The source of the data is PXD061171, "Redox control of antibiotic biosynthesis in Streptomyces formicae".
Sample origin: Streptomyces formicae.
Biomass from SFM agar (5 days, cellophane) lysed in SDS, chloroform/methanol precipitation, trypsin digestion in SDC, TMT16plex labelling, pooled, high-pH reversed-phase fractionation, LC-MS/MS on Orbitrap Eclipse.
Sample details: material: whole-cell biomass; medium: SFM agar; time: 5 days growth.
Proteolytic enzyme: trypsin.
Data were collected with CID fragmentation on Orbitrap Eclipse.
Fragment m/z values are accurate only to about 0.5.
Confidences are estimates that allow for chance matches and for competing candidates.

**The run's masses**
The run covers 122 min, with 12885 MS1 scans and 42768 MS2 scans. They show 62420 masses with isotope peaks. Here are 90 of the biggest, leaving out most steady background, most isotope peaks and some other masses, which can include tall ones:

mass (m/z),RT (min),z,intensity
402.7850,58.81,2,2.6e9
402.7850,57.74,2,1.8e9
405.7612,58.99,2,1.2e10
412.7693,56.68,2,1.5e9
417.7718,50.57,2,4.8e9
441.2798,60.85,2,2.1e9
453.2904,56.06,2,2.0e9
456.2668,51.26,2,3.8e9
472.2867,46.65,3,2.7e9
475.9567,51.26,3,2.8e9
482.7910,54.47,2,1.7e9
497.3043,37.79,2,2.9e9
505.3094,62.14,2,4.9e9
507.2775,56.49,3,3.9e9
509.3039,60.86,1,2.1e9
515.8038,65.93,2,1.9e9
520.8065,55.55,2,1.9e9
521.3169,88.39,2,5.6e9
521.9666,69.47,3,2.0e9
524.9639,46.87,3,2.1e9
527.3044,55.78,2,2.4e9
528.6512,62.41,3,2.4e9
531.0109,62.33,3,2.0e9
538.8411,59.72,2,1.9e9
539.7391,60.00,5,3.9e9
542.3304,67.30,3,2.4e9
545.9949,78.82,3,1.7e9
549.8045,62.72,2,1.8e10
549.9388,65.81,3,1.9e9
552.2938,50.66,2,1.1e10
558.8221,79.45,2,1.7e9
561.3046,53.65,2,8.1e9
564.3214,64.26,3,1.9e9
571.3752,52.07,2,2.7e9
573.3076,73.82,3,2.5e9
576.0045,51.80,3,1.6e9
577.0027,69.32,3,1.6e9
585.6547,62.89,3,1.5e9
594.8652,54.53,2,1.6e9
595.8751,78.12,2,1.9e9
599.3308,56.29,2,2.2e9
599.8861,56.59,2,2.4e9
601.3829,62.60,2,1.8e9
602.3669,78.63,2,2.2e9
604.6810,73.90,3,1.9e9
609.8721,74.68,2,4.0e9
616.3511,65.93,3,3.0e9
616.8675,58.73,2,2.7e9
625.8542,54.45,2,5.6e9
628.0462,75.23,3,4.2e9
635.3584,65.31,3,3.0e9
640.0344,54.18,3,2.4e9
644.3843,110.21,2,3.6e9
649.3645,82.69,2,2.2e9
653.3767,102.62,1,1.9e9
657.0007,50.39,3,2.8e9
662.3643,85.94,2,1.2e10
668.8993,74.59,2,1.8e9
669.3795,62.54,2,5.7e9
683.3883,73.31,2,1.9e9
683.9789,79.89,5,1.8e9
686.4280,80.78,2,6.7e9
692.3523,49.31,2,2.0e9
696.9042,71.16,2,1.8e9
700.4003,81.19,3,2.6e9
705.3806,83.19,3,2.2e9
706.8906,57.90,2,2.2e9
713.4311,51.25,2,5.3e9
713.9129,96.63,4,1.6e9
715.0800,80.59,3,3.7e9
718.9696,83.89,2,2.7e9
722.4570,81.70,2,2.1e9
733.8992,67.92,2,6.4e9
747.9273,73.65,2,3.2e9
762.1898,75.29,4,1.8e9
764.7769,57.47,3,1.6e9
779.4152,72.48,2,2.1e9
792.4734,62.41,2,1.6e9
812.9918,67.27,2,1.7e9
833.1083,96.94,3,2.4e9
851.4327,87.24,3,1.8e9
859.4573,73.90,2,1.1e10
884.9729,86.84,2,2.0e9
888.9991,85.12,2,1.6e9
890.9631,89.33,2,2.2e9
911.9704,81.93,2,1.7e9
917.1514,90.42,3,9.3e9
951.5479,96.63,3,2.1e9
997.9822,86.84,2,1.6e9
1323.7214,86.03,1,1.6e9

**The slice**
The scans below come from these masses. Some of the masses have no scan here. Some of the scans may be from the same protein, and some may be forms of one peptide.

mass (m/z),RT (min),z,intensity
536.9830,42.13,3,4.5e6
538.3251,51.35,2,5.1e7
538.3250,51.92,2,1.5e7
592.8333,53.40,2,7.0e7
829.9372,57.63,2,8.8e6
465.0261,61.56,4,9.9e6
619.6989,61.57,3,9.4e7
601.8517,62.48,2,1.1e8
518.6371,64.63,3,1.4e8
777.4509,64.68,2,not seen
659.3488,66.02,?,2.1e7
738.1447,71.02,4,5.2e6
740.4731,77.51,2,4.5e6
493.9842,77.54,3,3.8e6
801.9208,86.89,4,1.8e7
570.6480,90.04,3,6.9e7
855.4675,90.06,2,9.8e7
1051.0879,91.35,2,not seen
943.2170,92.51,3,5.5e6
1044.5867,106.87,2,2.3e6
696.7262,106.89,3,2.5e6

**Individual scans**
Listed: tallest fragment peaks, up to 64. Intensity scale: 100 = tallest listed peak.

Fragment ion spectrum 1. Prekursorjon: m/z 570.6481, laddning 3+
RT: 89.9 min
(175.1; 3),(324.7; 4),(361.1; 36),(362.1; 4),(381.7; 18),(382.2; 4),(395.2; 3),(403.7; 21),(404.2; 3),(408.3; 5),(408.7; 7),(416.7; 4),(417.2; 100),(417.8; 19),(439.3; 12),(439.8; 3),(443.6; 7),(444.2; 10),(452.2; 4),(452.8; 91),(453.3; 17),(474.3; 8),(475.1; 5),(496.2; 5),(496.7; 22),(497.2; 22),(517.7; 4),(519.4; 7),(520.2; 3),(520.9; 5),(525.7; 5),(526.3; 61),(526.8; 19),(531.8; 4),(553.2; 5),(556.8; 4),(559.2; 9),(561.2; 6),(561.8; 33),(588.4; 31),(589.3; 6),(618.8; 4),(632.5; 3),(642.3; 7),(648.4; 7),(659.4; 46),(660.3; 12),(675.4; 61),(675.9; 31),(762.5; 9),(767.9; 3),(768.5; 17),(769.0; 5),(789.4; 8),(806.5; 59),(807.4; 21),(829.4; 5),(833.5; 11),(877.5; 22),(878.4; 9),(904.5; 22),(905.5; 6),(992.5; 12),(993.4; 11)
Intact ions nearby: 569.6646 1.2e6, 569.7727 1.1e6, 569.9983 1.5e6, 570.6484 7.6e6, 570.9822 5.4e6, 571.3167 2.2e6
Peptide call: (+304.21)-TIENAAFANLWR (prob. 99%)
Source protein: GPP34 family phosphoprotein (KY5_7595c, A0A291QMC8)
Peak labels:
175.1,y1
361.1,y2
362.1,y2 iso1
381.7,b4(2+)
403.7,y6(2+)
417.2,b5(2+)
439.3,y7(2+)
444.2,b6-H2O(2+) or b6-NH3(2+)
452.8,b6(2+)
474.3,y3
519.4,b2
526.3,b7(2+)
531.8,y9(2+)
561.8,b8(2+)
588.4,y4
589.3,y4 iso1
618.8,b9(2+)
642.3,y5-NH3
648.4,b3
659.4,y5
660.3,y5 iso1
675.4,b10(2+)
762.5,b4
768.5,b11(2+)
789.4,y6-NH3
806.5,y6
807.4,y6 iso1
833.5,b5
877.5,y7
878.4,y7 iso1
904.5,b6
905.5,b6 iso1

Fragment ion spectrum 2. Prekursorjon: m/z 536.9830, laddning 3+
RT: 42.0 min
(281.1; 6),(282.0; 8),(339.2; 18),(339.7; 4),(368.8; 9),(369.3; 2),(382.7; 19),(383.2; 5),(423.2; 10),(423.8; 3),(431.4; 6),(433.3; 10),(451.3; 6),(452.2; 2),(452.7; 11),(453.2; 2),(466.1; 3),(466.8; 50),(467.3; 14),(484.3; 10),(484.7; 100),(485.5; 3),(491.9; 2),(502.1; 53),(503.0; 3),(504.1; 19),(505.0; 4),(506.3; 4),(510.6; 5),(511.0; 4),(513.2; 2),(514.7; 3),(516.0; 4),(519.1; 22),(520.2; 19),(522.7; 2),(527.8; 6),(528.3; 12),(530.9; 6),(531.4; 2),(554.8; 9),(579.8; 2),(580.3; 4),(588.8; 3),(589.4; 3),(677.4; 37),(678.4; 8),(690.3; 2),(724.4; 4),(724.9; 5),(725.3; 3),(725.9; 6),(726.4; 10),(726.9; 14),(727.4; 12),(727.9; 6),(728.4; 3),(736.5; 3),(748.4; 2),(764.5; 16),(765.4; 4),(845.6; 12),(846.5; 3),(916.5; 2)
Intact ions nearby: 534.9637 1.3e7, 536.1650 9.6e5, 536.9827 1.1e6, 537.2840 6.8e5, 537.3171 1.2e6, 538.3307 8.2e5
Peptide call: (+304.21)-QPPHPAPEK(+304.21) (prob. 99%)
Source protein: D-alanyl-D-alanine carboxypeptidase (KY5_6636, A0A291QJL3)
Peak labels:
339.2,y3(2+)
382.7,b4(2+)
423.2,y5(2+)
431.4,b5(2+)
433.3,b1
451.3,y1
452.2,y1 iso1
466.8,b6(2+)
491.9,y6(2+)
502.1,a2
677.4,y3
678.4,y3 iso1
748.4,y4
764.5,b4
765.4,b4 iso1
845.6,y5
846.5,y5 iso1

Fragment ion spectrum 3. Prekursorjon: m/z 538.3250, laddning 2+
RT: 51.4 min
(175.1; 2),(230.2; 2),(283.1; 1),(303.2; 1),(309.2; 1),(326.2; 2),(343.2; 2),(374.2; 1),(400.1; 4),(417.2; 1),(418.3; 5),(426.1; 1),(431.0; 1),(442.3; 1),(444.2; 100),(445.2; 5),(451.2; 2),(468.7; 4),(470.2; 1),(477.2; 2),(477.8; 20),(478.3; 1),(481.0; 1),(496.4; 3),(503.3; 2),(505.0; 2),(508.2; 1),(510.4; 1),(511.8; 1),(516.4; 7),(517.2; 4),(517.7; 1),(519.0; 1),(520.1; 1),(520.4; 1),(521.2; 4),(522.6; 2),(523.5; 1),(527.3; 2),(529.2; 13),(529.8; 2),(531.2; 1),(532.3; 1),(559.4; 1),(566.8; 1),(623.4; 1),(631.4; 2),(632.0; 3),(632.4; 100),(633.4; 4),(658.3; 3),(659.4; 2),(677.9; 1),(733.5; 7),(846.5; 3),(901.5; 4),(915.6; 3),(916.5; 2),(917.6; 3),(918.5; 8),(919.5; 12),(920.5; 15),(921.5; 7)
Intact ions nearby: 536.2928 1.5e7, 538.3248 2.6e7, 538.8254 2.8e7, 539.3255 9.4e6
Peptide call: (+304.21)-LVDTPAR (prob. 98%)
Source protein: GPP34 family phosphoprotein (KY5_7595c, A0A291QMC8)
Peak labels:
326.2,y3-NH3
418.3,b1
444.2,y4
445.2,y4 iso1
529.2,precursor-H2O(2+)
632.4,b3
633.4,b3 iso1
658.3,y6
733.5,b4
901.5,b6

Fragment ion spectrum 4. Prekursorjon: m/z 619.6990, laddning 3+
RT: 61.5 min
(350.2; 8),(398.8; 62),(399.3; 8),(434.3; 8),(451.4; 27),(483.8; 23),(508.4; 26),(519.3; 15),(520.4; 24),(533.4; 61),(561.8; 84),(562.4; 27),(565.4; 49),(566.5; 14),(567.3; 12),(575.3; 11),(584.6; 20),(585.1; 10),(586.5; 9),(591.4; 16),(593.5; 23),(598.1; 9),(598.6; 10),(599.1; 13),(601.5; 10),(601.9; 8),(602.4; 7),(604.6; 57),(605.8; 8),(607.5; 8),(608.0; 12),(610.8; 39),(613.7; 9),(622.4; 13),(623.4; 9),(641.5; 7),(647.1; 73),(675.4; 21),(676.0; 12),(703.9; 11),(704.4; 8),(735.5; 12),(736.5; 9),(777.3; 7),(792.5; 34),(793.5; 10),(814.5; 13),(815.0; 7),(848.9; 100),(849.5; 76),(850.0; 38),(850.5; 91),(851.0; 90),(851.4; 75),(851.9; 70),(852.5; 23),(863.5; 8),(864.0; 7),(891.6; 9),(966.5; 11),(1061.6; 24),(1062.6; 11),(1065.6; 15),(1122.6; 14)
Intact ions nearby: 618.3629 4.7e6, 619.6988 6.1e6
Peptide call: (+304.21)-GRYDAVVGLGGGK(+304.21) (prob. 99%)
Source protein: Glycerol dehydrogenase (KY5_7128, A0A291QKV7)
Peak labels:
398.8,b4(2+)
434.3,y1-NH3 or b5(2+)
451.4,y1
483.8,b6(2+)
508.4,y2
533.4,b7(2+)
561.8,b8(2+)
565.4,y3
566.5,y3 iso1
613.7,precursor-H2O(3+)
622.4,y4
647.1,b10(2+)
675.4,b11(2+)
703.9,b12(2+)
735.5,y5
792.5,y6
793.5,y6 iso1
850.5,b5-NH3
891.6,y7
966.5,b6
1061.6,y9
1062.6,y9 iso1
1065.6,b7
1122.6,b8

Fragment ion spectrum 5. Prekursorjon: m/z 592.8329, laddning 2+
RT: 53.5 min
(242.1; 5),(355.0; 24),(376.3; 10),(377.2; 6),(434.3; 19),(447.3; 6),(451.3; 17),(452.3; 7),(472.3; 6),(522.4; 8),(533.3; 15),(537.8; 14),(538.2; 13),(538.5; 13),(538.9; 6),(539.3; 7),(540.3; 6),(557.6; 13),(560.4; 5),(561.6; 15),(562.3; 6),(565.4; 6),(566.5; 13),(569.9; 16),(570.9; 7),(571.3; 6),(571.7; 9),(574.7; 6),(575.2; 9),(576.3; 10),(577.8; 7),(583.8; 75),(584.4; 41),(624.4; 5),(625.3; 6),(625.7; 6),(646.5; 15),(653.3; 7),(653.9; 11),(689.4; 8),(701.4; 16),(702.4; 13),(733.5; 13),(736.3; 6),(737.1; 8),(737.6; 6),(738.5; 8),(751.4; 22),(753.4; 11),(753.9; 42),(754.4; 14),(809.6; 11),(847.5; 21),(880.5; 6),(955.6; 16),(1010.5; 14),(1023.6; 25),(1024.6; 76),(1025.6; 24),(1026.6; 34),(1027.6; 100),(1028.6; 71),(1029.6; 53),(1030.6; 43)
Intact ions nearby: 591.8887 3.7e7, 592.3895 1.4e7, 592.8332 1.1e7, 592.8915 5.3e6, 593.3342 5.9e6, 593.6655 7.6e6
Peptide call: (+304.21)-EVLSNYR (prob. 98%)
Source protein: RelA/SpoT domain protein (KY5_6240, A0A291QI73)
Peak labels:
376.3,y6(2+)
434.3,b1
452.3,y3
533.3,b2
583.8,precursor-H2O(2+)
646.5,b3
733.5,b4
751.4,y6
847.5,b5
1010.5,b6

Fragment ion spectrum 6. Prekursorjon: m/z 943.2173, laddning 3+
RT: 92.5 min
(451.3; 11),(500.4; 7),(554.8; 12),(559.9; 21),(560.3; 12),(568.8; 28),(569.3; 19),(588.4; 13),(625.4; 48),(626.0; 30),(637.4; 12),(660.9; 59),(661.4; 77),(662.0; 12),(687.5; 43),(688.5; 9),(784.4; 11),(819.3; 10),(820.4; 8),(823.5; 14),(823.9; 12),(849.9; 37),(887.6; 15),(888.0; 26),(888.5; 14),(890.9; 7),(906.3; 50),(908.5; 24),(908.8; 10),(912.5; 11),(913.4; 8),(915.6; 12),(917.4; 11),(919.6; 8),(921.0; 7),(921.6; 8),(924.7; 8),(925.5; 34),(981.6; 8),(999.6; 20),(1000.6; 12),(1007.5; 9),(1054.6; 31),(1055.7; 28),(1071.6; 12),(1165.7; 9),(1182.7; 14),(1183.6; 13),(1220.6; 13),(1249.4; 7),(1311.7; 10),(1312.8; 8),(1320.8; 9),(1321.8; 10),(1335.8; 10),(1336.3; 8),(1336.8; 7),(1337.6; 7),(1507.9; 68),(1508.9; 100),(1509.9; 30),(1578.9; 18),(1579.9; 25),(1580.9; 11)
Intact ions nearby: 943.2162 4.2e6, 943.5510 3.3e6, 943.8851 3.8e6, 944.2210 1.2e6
Peptide call: (+304.21)-LAVVPGASHLAPVEQPAAVTDLLVR (prob. 99%)
Source protein: Decarboxylase (KY5_6653, A0A291QIY7)
Peak labels:
500.4,y4
568.8,b9(2+)
588.4,b3
625.4,b10(2+)
660.9,b11(2+)
687.5,b4
688.5,b4 iso1
784.4,b5
823.9,b14(2+)
888.0,b15(2+)
912.5,b7
913.4,b7 iso1
981.6,b8-H2O
999.6,b8
1000.6,b8 iso1
1007.5,b18(2+)
1054.6,y10
1165.7,y11-NH3
1182.7,y11
1183.6,y11 iso1
1311.7,y12
1312.8,y12 iso1
1320.8,b11
1507.9,y14
1578.9,y15

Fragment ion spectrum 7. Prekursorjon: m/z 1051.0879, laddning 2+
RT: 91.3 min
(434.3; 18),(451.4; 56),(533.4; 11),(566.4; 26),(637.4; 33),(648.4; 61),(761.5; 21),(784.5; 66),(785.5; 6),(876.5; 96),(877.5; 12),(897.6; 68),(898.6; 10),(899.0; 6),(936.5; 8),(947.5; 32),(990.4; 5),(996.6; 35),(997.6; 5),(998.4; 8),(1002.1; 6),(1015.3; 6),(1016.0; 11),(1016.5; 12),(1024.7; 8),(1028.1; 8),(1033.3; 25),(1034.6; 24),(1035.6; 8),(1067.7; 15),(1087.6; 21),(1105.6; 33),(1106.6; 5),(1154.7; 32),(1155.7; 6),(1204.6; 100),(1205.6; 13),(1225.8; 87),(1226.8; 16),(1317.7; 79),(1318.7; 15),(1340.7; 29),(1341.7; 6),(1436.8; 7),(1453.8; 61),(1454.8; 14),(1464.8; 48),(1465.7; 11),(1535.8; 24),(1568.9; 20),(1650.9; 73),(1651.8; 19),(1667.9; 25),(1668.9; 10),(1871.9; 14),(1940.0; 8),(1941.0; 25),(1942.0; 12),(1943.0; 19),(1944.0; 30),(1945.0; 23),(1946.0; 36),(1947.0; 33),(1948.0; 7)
Peptide call: (+304.21)-EVDLDASAVLFADK(+304.21) (prob. 99%)
Source protein: Tellurium resistance protein TerD (KY5_1896c, A0A291Q650)
Peak labels:
434.3,b1
451.4,y1
533.4,b2
566.4,y2
637.4,y3
648.4,b3
761.5,b4
784.5,y4
785.5,y4 iso1
876.5,b5
877.5,b5 iso1
897.6,y5
898.6,y5 iso1
947.5,b6
996.6,y6
997.6,y6 iso1
1016.5,b7-H2O
1034.6,b7
1035.6,b7 iso1
1067.7,y7
1087.6,b8-H2O
1105.6,b8
1106.6,b8 iso1
1154.7,y8
1155.7,y8 iso1
1204.6,b9
1205.6,b9 iso1
1225.8,y9
1226.8,y9 iso1
1317.7,b10
1318.7,b10 iso1
1340.7,y10
1341.7,y10 iso1
1453.8,y11
1454.8,y11 iso1
1464.8,b11
1465.7,b11 iso1
1535.8,b12
1568.9,y12
1650.9,b13
1651.8,b13 iso1
1667.9,y13
1668.9,y13 iso1

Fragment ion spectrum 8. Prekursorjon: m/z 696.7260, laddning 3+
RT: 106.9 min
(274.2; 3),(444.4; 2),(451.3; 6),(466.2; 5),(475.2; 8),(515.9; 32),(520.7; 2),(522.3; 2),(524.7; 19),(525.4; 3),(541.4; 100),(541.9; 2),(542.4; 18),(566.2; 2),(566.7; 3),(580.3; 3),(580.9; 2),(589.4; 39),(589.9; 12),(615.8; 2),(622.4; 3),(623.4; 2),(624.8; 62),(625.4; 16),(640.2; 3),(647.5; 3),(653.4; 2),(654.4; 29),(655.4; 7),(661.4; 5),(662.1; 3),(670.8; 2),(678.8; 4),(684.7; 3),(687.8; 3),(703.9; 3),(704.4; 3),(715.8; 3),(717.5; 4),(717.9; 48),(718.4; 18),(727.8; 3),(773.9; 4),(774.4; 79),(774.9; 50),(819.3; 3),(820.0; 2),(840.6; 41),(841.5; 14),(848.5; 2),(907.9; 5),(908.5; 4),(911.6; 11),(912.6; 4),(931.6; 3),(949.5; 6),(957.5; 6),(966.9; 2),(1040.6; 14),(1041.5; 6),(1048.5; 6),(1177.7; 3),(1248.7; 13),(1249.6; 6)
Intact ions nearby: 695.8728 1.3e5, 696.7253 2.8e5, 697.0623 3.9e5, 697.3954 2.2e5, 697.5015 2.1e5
Peptide call: (+304.21)-LSLDDTVEAWLPGLVR (prob. 99%)
Source protein: D-alanyl-D-alanine carboxypeptidase (KY5_6636, A0A291QJL3)
Peak labels:
274.2,y2
444.4,y4
524.7,b7(2+)
541.4,y5
580.3,b8-H2O(2+)
589.4,b8(2+)
624.8,b9(2+)
654.4,y6
655.4,y6 iso1
717.9,b10(2+)
774.4,b11(2+)
840.6,y7
841.5,y7 iso1
848.5,b5
911.6,y8
912.6,y8 iso1
931.6,b6-H2O
949.5,b6
957.5,b15(2+)
1040.6,y9
1041.5,y9 iso1
1177.7,b8
1248.7,b9
1249.6,b9 iso1

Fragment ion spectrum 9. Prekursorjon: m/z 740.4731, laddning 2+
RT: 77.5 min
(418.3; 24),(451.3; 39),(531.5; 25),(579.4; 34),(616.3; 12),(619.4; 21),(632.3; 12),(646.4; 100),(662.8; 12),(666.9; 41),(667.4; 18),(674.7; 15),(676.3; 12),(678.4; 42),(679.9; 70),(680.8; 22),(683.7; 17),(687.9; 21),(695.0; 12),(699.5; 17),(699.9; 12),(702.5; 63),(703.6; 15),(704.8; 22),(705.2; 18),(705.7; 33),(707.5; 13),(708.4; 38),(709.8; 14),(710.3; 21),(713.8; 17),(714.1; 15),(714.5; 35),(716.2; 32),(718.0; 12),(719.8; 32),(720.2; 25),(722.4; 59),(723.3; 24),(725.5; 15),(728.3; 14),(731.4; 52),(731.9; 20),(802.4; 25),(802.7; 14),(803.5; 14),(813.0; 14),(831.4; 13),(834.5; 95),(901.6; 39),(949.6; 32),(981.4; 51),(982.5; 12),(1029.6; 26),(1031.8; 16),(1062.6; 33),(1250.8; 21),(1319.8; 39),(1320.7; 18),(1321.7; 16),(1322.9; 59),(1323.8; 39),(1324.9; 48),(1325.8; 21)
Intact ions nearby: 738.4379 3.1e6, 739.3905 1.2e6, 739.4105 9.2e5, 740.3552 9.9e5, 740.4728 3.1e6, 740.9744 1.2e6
Peptide call: (+304.21)-LLDGVVQK(+304.21) (prob. 99%)
Source protein: DUF2975 domain-containing protein (KY5_8036, A0A291QNF1)
Peak labels:
418.3,b1
451.3,y1
531.5,b2
579.4,y2
646.4,b3
678.4,y3
731.4,precursor-H2O(2+)
802.4,b5
834.5,y5
901.6,b6
949.6,y6
1029.6,b7
1062.6,y7

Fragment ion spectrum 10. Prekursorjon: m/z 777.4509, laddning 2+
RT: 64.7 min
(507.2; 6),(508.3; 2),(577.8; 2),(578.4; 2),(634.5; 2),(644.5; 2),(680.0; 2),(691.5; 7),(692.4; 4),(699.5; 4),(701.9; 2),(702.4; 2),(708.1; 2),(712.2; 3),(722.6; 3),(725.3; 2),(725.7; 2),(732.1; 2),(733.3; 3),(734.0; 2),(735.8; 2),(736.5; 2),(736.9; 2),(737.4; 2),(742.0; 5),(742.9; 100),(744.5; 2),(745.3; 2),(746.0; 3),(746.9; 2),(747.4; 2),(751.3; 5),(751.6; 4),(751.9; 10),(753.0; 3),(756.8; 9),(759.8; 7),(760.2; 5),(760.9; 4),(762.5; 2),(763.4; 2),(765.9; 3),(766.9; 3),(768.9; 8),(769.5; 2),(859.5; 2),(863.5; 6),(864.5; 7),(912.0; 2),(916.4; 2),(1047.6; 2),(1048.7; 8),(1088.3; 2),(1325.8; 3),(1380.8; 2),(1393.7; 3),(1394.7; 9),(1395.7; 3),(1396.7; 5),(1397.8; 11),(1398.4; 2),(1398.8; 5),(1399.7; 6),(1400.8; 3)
Peptide call: (+304.21)-SDAIPHEVLLR (prob. 90%)
Source protein: Nicotinate-nucleotide--dimethylbenzimidazole phosphoribosyltransferase (cobT, A0A291Q4C2)
Peak labels:
507.2,b2
508.3,b2 iso1
691.5,b4
692.4,b4 iso1
863.5,y7
1047.6,y9

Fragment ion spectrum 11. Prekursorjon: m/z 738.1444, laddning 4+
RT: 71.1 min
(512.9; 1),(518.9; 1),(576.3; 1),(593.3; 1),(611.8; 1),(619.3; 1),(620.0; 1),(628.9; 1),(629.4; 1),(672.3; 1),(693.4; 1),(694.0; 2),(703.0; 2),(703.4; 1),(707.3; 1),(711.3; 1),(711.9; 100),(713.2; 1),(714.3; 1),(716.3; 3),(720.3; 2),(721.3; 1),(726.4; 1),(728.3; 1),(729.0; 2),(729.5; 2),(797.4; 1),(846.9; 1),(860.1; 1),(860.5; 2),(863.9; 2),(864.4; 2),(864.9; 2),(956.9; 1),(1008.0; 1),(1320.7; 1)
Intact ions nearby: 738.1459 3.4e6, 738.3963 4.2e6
Peptide call: no peptide assigned

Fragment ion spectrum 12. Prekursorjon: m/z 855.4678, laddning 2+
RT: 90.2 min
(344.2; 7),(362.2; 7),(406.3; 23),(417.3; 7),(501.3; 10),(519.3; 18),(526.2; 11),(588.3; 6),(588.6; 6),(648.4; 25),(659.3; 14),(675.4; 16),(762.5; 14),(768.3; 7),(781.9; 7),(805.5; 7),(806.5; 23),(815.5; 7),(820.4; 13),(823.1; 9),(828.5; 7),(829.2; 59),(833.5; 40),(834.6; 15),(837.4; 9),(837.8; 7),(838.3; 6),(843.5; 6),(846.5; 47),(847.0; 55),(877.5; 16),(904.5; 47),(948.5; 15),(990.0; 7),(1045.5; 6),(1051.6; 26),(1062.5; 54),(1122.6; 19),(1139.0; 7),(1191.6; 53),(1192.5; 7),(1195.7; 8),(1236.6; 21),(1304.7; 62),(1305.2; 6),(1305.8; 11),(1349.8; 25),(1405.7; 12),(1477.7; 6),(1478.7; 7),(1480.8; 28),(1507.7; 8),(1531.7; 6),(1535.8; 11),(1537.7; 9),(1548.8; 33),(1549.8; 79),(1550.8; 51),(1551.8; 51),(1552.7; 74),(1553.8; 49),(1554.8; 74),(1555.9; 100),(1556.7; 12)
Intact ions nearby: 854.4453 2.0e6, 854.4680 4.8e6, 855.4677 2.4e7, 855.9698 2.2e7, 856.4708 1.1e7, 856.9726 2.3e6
Same neutral mass as scan 1, in a different charge state and at about the same time. Recurring here: that scan's b3, b4, b5, b6, y4, y5, y6 and y7.
Peptide call: (+304.21)-TIENAAFANLWR (prob. 99%)
Source protein: GPP34 family phosphoprotein (KY5_7595c, A0A291QMC8)
Peak labels:
344.2,y2-NH3
406.3,b1
501.3,b2-H2O
519.3,b2
588.3,y4
648.4,b3
659.3,y5
762.5,b4
805.5,a5
806.5,y6
815.5,b5-H2O
833.5,b5
834.6,b5 iso1
846.5,precursor-H2O(2+)
877.5,y7
904.5,b6
948.5,y8
1045.5,y9-NH3
1051.6,b7
1062.5,y9
1122.6,b8
1191.6,y10
1192.5,y10 iso1
1236.6,b9
1304.7,y11
1349.8,b10
1535.8,b11

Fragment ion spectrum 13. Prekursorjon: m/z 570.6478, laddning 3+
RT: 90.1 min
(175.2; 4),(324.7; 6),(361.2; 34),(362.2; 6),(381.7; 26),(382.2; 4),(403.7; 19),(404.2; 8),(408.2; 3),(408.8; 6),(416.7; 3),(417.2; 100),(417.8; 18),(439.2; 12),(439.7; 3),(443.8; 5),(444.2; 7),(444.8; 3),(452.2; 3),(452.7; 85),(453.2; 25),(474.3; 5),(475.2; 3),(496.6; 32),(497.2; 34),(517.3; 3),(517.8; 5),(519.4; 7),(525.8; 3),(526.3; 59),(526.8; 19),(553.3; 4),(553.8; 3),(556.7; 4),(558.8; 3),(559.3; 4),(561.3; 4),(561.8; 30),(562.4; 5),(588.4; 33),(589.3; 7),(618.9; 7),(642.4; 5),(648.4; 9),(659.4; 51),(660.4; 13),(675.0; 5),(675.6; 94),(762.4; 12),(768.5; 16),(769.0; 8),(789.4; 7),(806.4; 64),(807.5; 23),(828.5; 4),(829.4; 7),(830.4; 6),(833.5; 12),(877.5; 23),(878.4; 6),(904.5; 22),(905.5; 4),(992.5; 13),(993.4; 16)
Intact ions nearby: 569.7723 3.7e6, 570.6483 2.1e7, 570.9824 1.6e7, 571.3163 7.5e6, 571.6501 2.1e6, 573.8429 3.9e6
The same neutral mass as scan 12, in a different charge state and at about the same time. Recurring here: that scan's b3, b4, b5, b6, y4, y5, y6 and y7.
Peptide call: (+304.21)-TIENAAFANLWR (prob. 99%)
Source protein: GPP34 family phosphoprotein (KY5_7595c, A0A291QMC8)
Peak labels:
175.2,y1
361.2,y2
362.2,y2 iso1
381.7,b4(2+)
403.7,y6(2+)
417.2,b5(2+)
439.2,y7(2+)
443.8,b6-H2O(2+)
452.7,b6(2+)
474.3,y3
517.3,b7-H2O(2+)
519.4,b2
526.3,b7(2+)
561.8,b8(2+)
588.4,y4
589.3,y4 iso1
618.9,b9(2+)
642.4,y5-NH3
648.4,b3
659.4,y5
660.4,y5 iso1
675.6,b10(2+)
762.4,b4
768.5,b11(2+)
789.4,y6-NH3
806.4,y6
807.5,y6 iso1
833.5,b5
877.5,y7
878.4,y7 iso1
904.5,b6
905.5,b6 iso1

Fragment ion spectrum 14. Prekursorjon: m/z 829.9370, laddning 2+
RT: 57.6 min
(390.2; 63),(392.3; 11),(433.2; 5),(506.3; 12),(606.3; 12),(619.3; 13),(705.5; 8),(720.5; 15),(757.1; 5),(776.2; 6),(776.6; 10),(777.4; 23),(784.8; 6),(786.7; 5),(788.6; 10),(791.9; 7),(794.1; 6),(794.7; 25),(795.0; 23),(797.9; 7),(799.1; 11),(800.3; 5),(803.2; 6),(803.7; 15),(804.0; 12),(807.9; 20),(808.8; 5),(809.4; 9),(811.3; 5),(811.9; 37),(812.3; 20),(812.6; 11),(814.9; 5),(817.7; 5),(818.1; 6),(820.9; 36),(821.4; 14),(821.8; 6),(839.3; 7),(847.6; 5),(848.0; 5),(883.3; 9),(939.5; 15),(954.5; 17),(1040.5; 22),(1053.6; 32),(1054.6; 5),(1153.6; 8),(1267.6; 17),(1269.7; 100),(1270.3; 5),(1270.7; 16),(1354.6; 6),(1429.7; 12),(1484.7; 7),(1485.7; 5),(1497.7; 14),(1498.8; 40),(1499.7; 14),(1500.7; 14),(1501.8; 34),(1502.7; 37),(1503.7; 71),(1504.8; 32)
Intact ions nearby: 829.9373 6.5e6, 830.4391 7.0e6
Peptide call: (+304.21)-SNLTYAVTDGASR (prob. 99%)
Source protein: Putative aminoglycoside phosphotransferase (KY5_1548, A0A291Q4Z1)
Peak labels:
390.2,y4
392.3,b1
506.3,b2
606.3,y6
619.3,b3
705.5,y7
720.5,b4
776.6,y8
820.9,precursor-H2O(2+)
939.5,y9
954.5,b6
1040.5,y10
1053.6,b7
1054.6,b7 iso1
1153.6,y11
1267.6,y12
1269.7,b9
1484.7,b12
1485.7,b12 iso1

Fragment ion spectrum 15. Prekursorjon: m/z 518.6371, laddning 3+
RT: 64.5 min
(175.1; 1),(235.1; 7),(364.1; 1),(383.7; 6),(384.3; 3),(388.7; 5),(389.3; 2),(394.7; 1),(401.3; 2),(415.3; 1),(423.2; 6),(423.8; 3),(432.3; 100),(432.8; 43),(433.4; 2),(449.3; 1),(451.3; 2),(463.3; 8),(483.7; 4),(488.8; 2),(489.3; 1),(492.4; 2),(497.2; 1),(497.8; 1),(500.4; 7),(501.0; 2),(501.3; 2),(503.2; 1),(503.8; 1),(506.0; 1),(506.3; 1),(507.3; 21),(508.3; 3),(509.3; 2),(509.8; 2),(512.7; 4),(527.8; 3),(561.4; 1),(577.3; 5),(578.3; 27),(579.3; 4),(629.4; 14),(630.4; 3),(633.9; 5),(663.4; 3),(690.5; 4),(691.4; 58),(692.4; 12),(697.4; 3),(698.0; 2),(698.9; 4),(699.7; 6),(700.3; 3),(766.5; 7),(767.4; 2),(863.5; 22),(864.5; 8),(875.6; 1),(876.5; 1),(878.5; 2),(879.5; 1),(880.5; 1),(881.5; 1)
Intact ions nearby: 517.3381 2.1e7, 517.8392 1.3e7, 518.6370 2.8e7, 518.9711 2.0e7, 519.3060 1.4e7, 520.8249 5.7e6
The same neutral mass as scan 10, at another charge and at about the same time. Recurring here: that scan's b2, b4 and y7.
Peptide call: (+304.21)-SDAIPHEVLLR (prob. 99%)
Source protein: Nicotinate-nucleotide--dimethylbenzimidazole phosphoribosyltransferase (cobT, A0A291Q4C2)
Peak labels:
383.7,y6(2+)
432.3,y7(2+)
463.3,b6(2+)
500.4,y4
507.3,b2
508.3,b2 iso1
527.8,b7(2+)
577.3,b8(2+)
578.3,b3
579.3,b3 iso1
629.4,y5
630.4,y5 iso1
633.9,b9(2+)
663.4,a4
690.5,b10(2+)
691.4,b4
692.4,b4 iso1
766.5,y6
767.4,y6 iso1
863.5,y7
864.5,y7 iso1

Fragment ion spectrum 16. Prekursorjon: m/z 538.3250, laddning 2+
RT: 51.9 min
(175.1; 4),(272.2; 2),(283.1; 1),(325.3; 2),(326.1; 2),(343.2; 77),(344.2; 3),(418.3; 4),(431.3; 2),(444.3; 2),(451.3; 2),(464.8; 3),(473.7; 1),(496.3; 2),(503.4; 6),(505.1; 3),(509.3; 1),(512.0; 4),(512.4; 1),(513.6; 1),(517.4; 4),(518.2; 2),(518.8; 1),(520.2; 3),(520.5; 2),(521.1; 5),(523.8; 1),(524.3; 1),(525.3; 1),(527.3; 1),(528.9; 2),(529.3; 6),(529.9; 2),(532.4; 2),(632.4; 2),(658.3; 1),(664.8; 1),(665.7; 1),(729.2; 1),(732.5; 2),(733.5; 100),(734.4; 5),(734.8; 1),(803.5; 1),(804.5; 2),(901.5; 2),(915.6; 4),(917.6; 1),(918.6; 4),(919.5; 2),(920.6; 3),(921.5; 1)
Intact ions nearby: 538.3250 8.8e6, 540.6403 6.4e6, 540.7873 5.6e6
Peptide call: (+304.21)-LVDTPAR (prob. 95%)
Source protein: GPP34 family phosphoprotein (KY5_7595c, A0A291QMC8)
Peak labels:
175.1,y1
325.3,y3-H2O
343.2,y3
418.3,b1
517.4,b2
529.3,precursor-H2O(2+)
733.5,b4
734.4,b4 iso1

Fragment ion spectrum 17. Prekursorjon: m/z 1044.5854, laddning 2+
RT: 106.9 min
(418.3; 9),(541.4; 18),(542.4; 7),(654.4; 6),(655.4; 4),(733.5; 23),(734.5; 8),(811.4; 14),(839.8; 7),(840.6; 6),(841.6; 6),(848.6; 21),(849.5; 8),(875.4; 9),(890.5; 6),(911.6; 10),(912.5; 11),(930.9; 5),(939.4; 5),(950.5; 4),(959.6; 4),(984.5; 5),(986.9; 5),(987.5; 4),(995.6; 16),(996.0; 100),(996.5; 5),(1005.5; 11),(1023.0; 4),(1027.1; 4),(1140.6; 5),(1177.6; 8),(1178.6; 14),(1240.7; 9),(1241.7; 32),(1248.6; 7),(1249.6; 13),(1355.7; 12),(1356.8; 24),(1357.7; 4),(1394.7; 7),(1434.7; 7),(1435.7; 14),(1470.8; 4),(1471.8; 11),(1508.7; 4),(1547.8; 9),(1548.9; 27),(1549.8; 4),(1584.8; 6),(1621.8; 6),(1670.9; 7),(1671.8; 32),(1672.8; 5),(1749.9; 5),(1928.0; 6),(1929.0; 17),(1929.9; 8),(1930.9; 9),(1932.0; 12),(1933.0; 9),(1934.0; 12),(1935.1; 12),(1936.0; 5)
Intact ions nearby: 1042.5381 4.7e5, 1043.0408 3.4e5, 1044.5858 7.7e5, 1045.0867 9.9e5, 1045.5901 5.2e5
Same neutral mass as scan 8, in a different charge state and at about the same time. Recurring here: scan 8's b5, b8, b9, y5, y6, y7 and y8.
Peptide call: (+304.21)-LSLDDTVEAWLPGLVR (prob. 99%)
Source protein: D-alanyl-D-alanine carboxypeptidase (KY5_6636, A0A291QJL3)
Peak labels:
418.3,b1
541.4,y5
542.4,y5 iso1
654.4,y6
733.5,b4
734.5,b4 iso1
840.6,y7
848.6,b5
849.5,b5 iso1
911.6,y8
1177.6,b8
1240.7,y11
1248.6,b9
1355.7,y12
1434.7,b10
1470.8,y13
1547.8,b11
1670.9,y15

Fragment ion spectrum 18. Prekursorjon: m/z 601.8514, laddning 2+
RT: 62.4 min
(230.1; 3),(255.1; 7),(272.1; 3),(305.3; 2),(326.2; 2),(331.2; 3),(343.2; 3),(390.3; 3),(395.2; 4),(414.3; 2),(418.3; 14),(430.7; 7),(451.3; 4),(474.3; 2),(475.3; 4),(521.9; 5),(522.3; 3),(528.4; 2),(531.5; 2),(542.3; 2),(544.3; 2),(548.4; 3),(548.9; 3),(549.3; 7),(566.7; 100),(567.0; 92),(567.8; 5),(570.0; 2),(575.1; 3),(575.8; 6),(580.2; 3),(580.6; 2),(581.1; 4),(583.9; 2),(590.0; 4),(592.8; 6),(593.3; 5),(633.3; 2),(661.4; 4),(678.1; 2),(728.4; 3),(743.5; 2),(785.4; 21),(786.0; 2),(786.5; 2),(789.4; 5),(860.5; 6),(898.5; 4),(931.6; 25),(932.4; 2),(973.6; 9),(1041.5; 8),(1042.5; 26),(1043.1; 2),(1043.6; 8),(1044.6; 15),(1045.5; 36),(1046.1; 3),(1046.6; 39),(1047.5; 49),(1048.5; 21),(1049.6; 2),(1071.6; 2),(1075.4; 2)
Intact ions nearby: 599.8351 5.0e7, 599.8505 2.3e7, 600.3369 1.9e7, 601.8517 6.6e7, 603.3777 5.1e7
Peptide call: (+304.21)-LGWQAAPR (prob. 90%)
Source protein: Tellurium resistance protein TerD (KY5_1896c, A0A291Q650)
Peak labels:
255.1,y2-NH3
272.1,y2
326.2,y3-NH3
343.2,y3
390.3,a1
414.3,y4
418.3,b1
475.3,b2
542.3,y5
633.3,a3
661.4,b3
728.4,y6
785.4,y7
789.4,b4
860.5,b5
931.6,b6
932.4,b6 iso1

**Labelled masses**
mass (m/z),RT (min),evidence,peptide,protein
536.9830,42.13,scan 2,(+304.21)-QPPHPAPEK(+304.21),D-alanyl-D-alanine carboxypeptidase (A0A291QJL3)
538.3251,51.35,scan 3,(+304.21)-LVDTPAR,GPP34 family phosphoprotein (A0A291QMC8)
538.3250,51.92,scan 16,(+304.21)-LVDTPAR,GPP34 family phosphoprotein (A0A291QMC8)
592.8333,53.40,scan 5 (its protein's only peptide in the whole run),(+304.21)-EVLSNYR,RelA/SpoT domain protein (A0A291QI73) (rests on one peptide)
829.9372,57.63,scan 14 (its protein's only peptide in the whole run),(+304.21)-SNLTYAVTDGASR,Putative aminoglycoside phosphotransferase (A0A291Q4Z1) (rests on one peptide)
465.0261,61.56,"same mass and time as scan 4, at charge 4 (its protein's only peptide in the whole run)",(+304.21)-GRYDAVVGLGGGK(+304.21),Glycerol dehydrogenase (A0A291QKV7) (rests on one peptide)
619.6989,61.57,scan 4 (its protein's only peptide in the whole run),(+304.21)-GRYDAVVGLGGGK(+304.21),Glycerol dehydrogenase (A0A291QKV7) (rests on one peptide)
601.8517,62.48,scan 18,(+304.21)-LGWQAAPR,Tellurium resistance protein TerD (A0A291Q650)
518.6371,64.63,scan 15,(+304.21)-SDAIPHEVLLR,cobT
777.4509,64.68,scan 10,(+304.21)-SDAIPHEVLLR,cobT
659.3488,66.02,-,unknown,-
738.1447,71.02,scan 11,unknown,-
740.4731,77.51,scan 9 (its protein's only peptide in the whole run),(+304.21)-LLDGVVQK(+304.21),DUF2975 domain-containing protein (A0A291QNF1) (rests on one peptide)
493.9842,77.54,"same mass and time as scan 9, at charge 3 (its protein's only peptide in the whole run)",(+304.21)-LLDGVVQK(+304.21),DUF2975 domain-containing protein (A0A291QNF1) (rests on one peptide)
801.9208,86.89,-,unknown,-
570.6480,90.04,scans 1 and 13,(+304.21)-TIENAAFANLWR,GPP34 family phosphoprotein (A0A291QMC8)
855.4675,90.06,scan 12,(+304.21)-TIENAAFANLWR,GPP34 family phosphoprotein (A0A291QMC8)
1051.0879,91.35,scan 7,(+304.21)-EVDLDASAVLFADK(+304.21),Tellurium resistance protein TerD (A0A291Q650)
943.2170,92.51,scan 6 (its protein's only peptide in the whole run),(+304.21)-LAVVPGASHLAPVEQPAAVTDLLVR,Decarboxylase (A0A291QIY7) (rests on one peptide)
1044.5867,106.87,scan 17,(+304.21)-LSLDDTVEAWLPGLVR,D-alanyl-D-alanine carboxypeptidase (A0A291QJL3)
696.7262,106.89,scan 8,(+304.21)-LSLDDTVEAWLPGLVR,D-alanyl-D-alanine carboxypeptidase (A0A291QJL3)

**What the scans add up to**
- Scans 1, 3, 12, 13 and 16: 2 peptides of GPP34 family phosphoprotein (KY5_7595c, A0A291QMC8). These scans cover residues 119-125 and 186-197 of its 199 residues.
- Scans 2, 8 and 17: 2 peptides of D-alanyl-D-alanine carboxypeptidase (KY5_6636, A0A291QJL3). These scans cover residues 121-136 and 195-203 of its 402 residues.
- Scans 7 and 18: 2 peptides of Tellurium resistance protein TerD (KY5_1896c, A0A291Q650). These scans cover residues 28-35 and 45-58 of its 192 residues.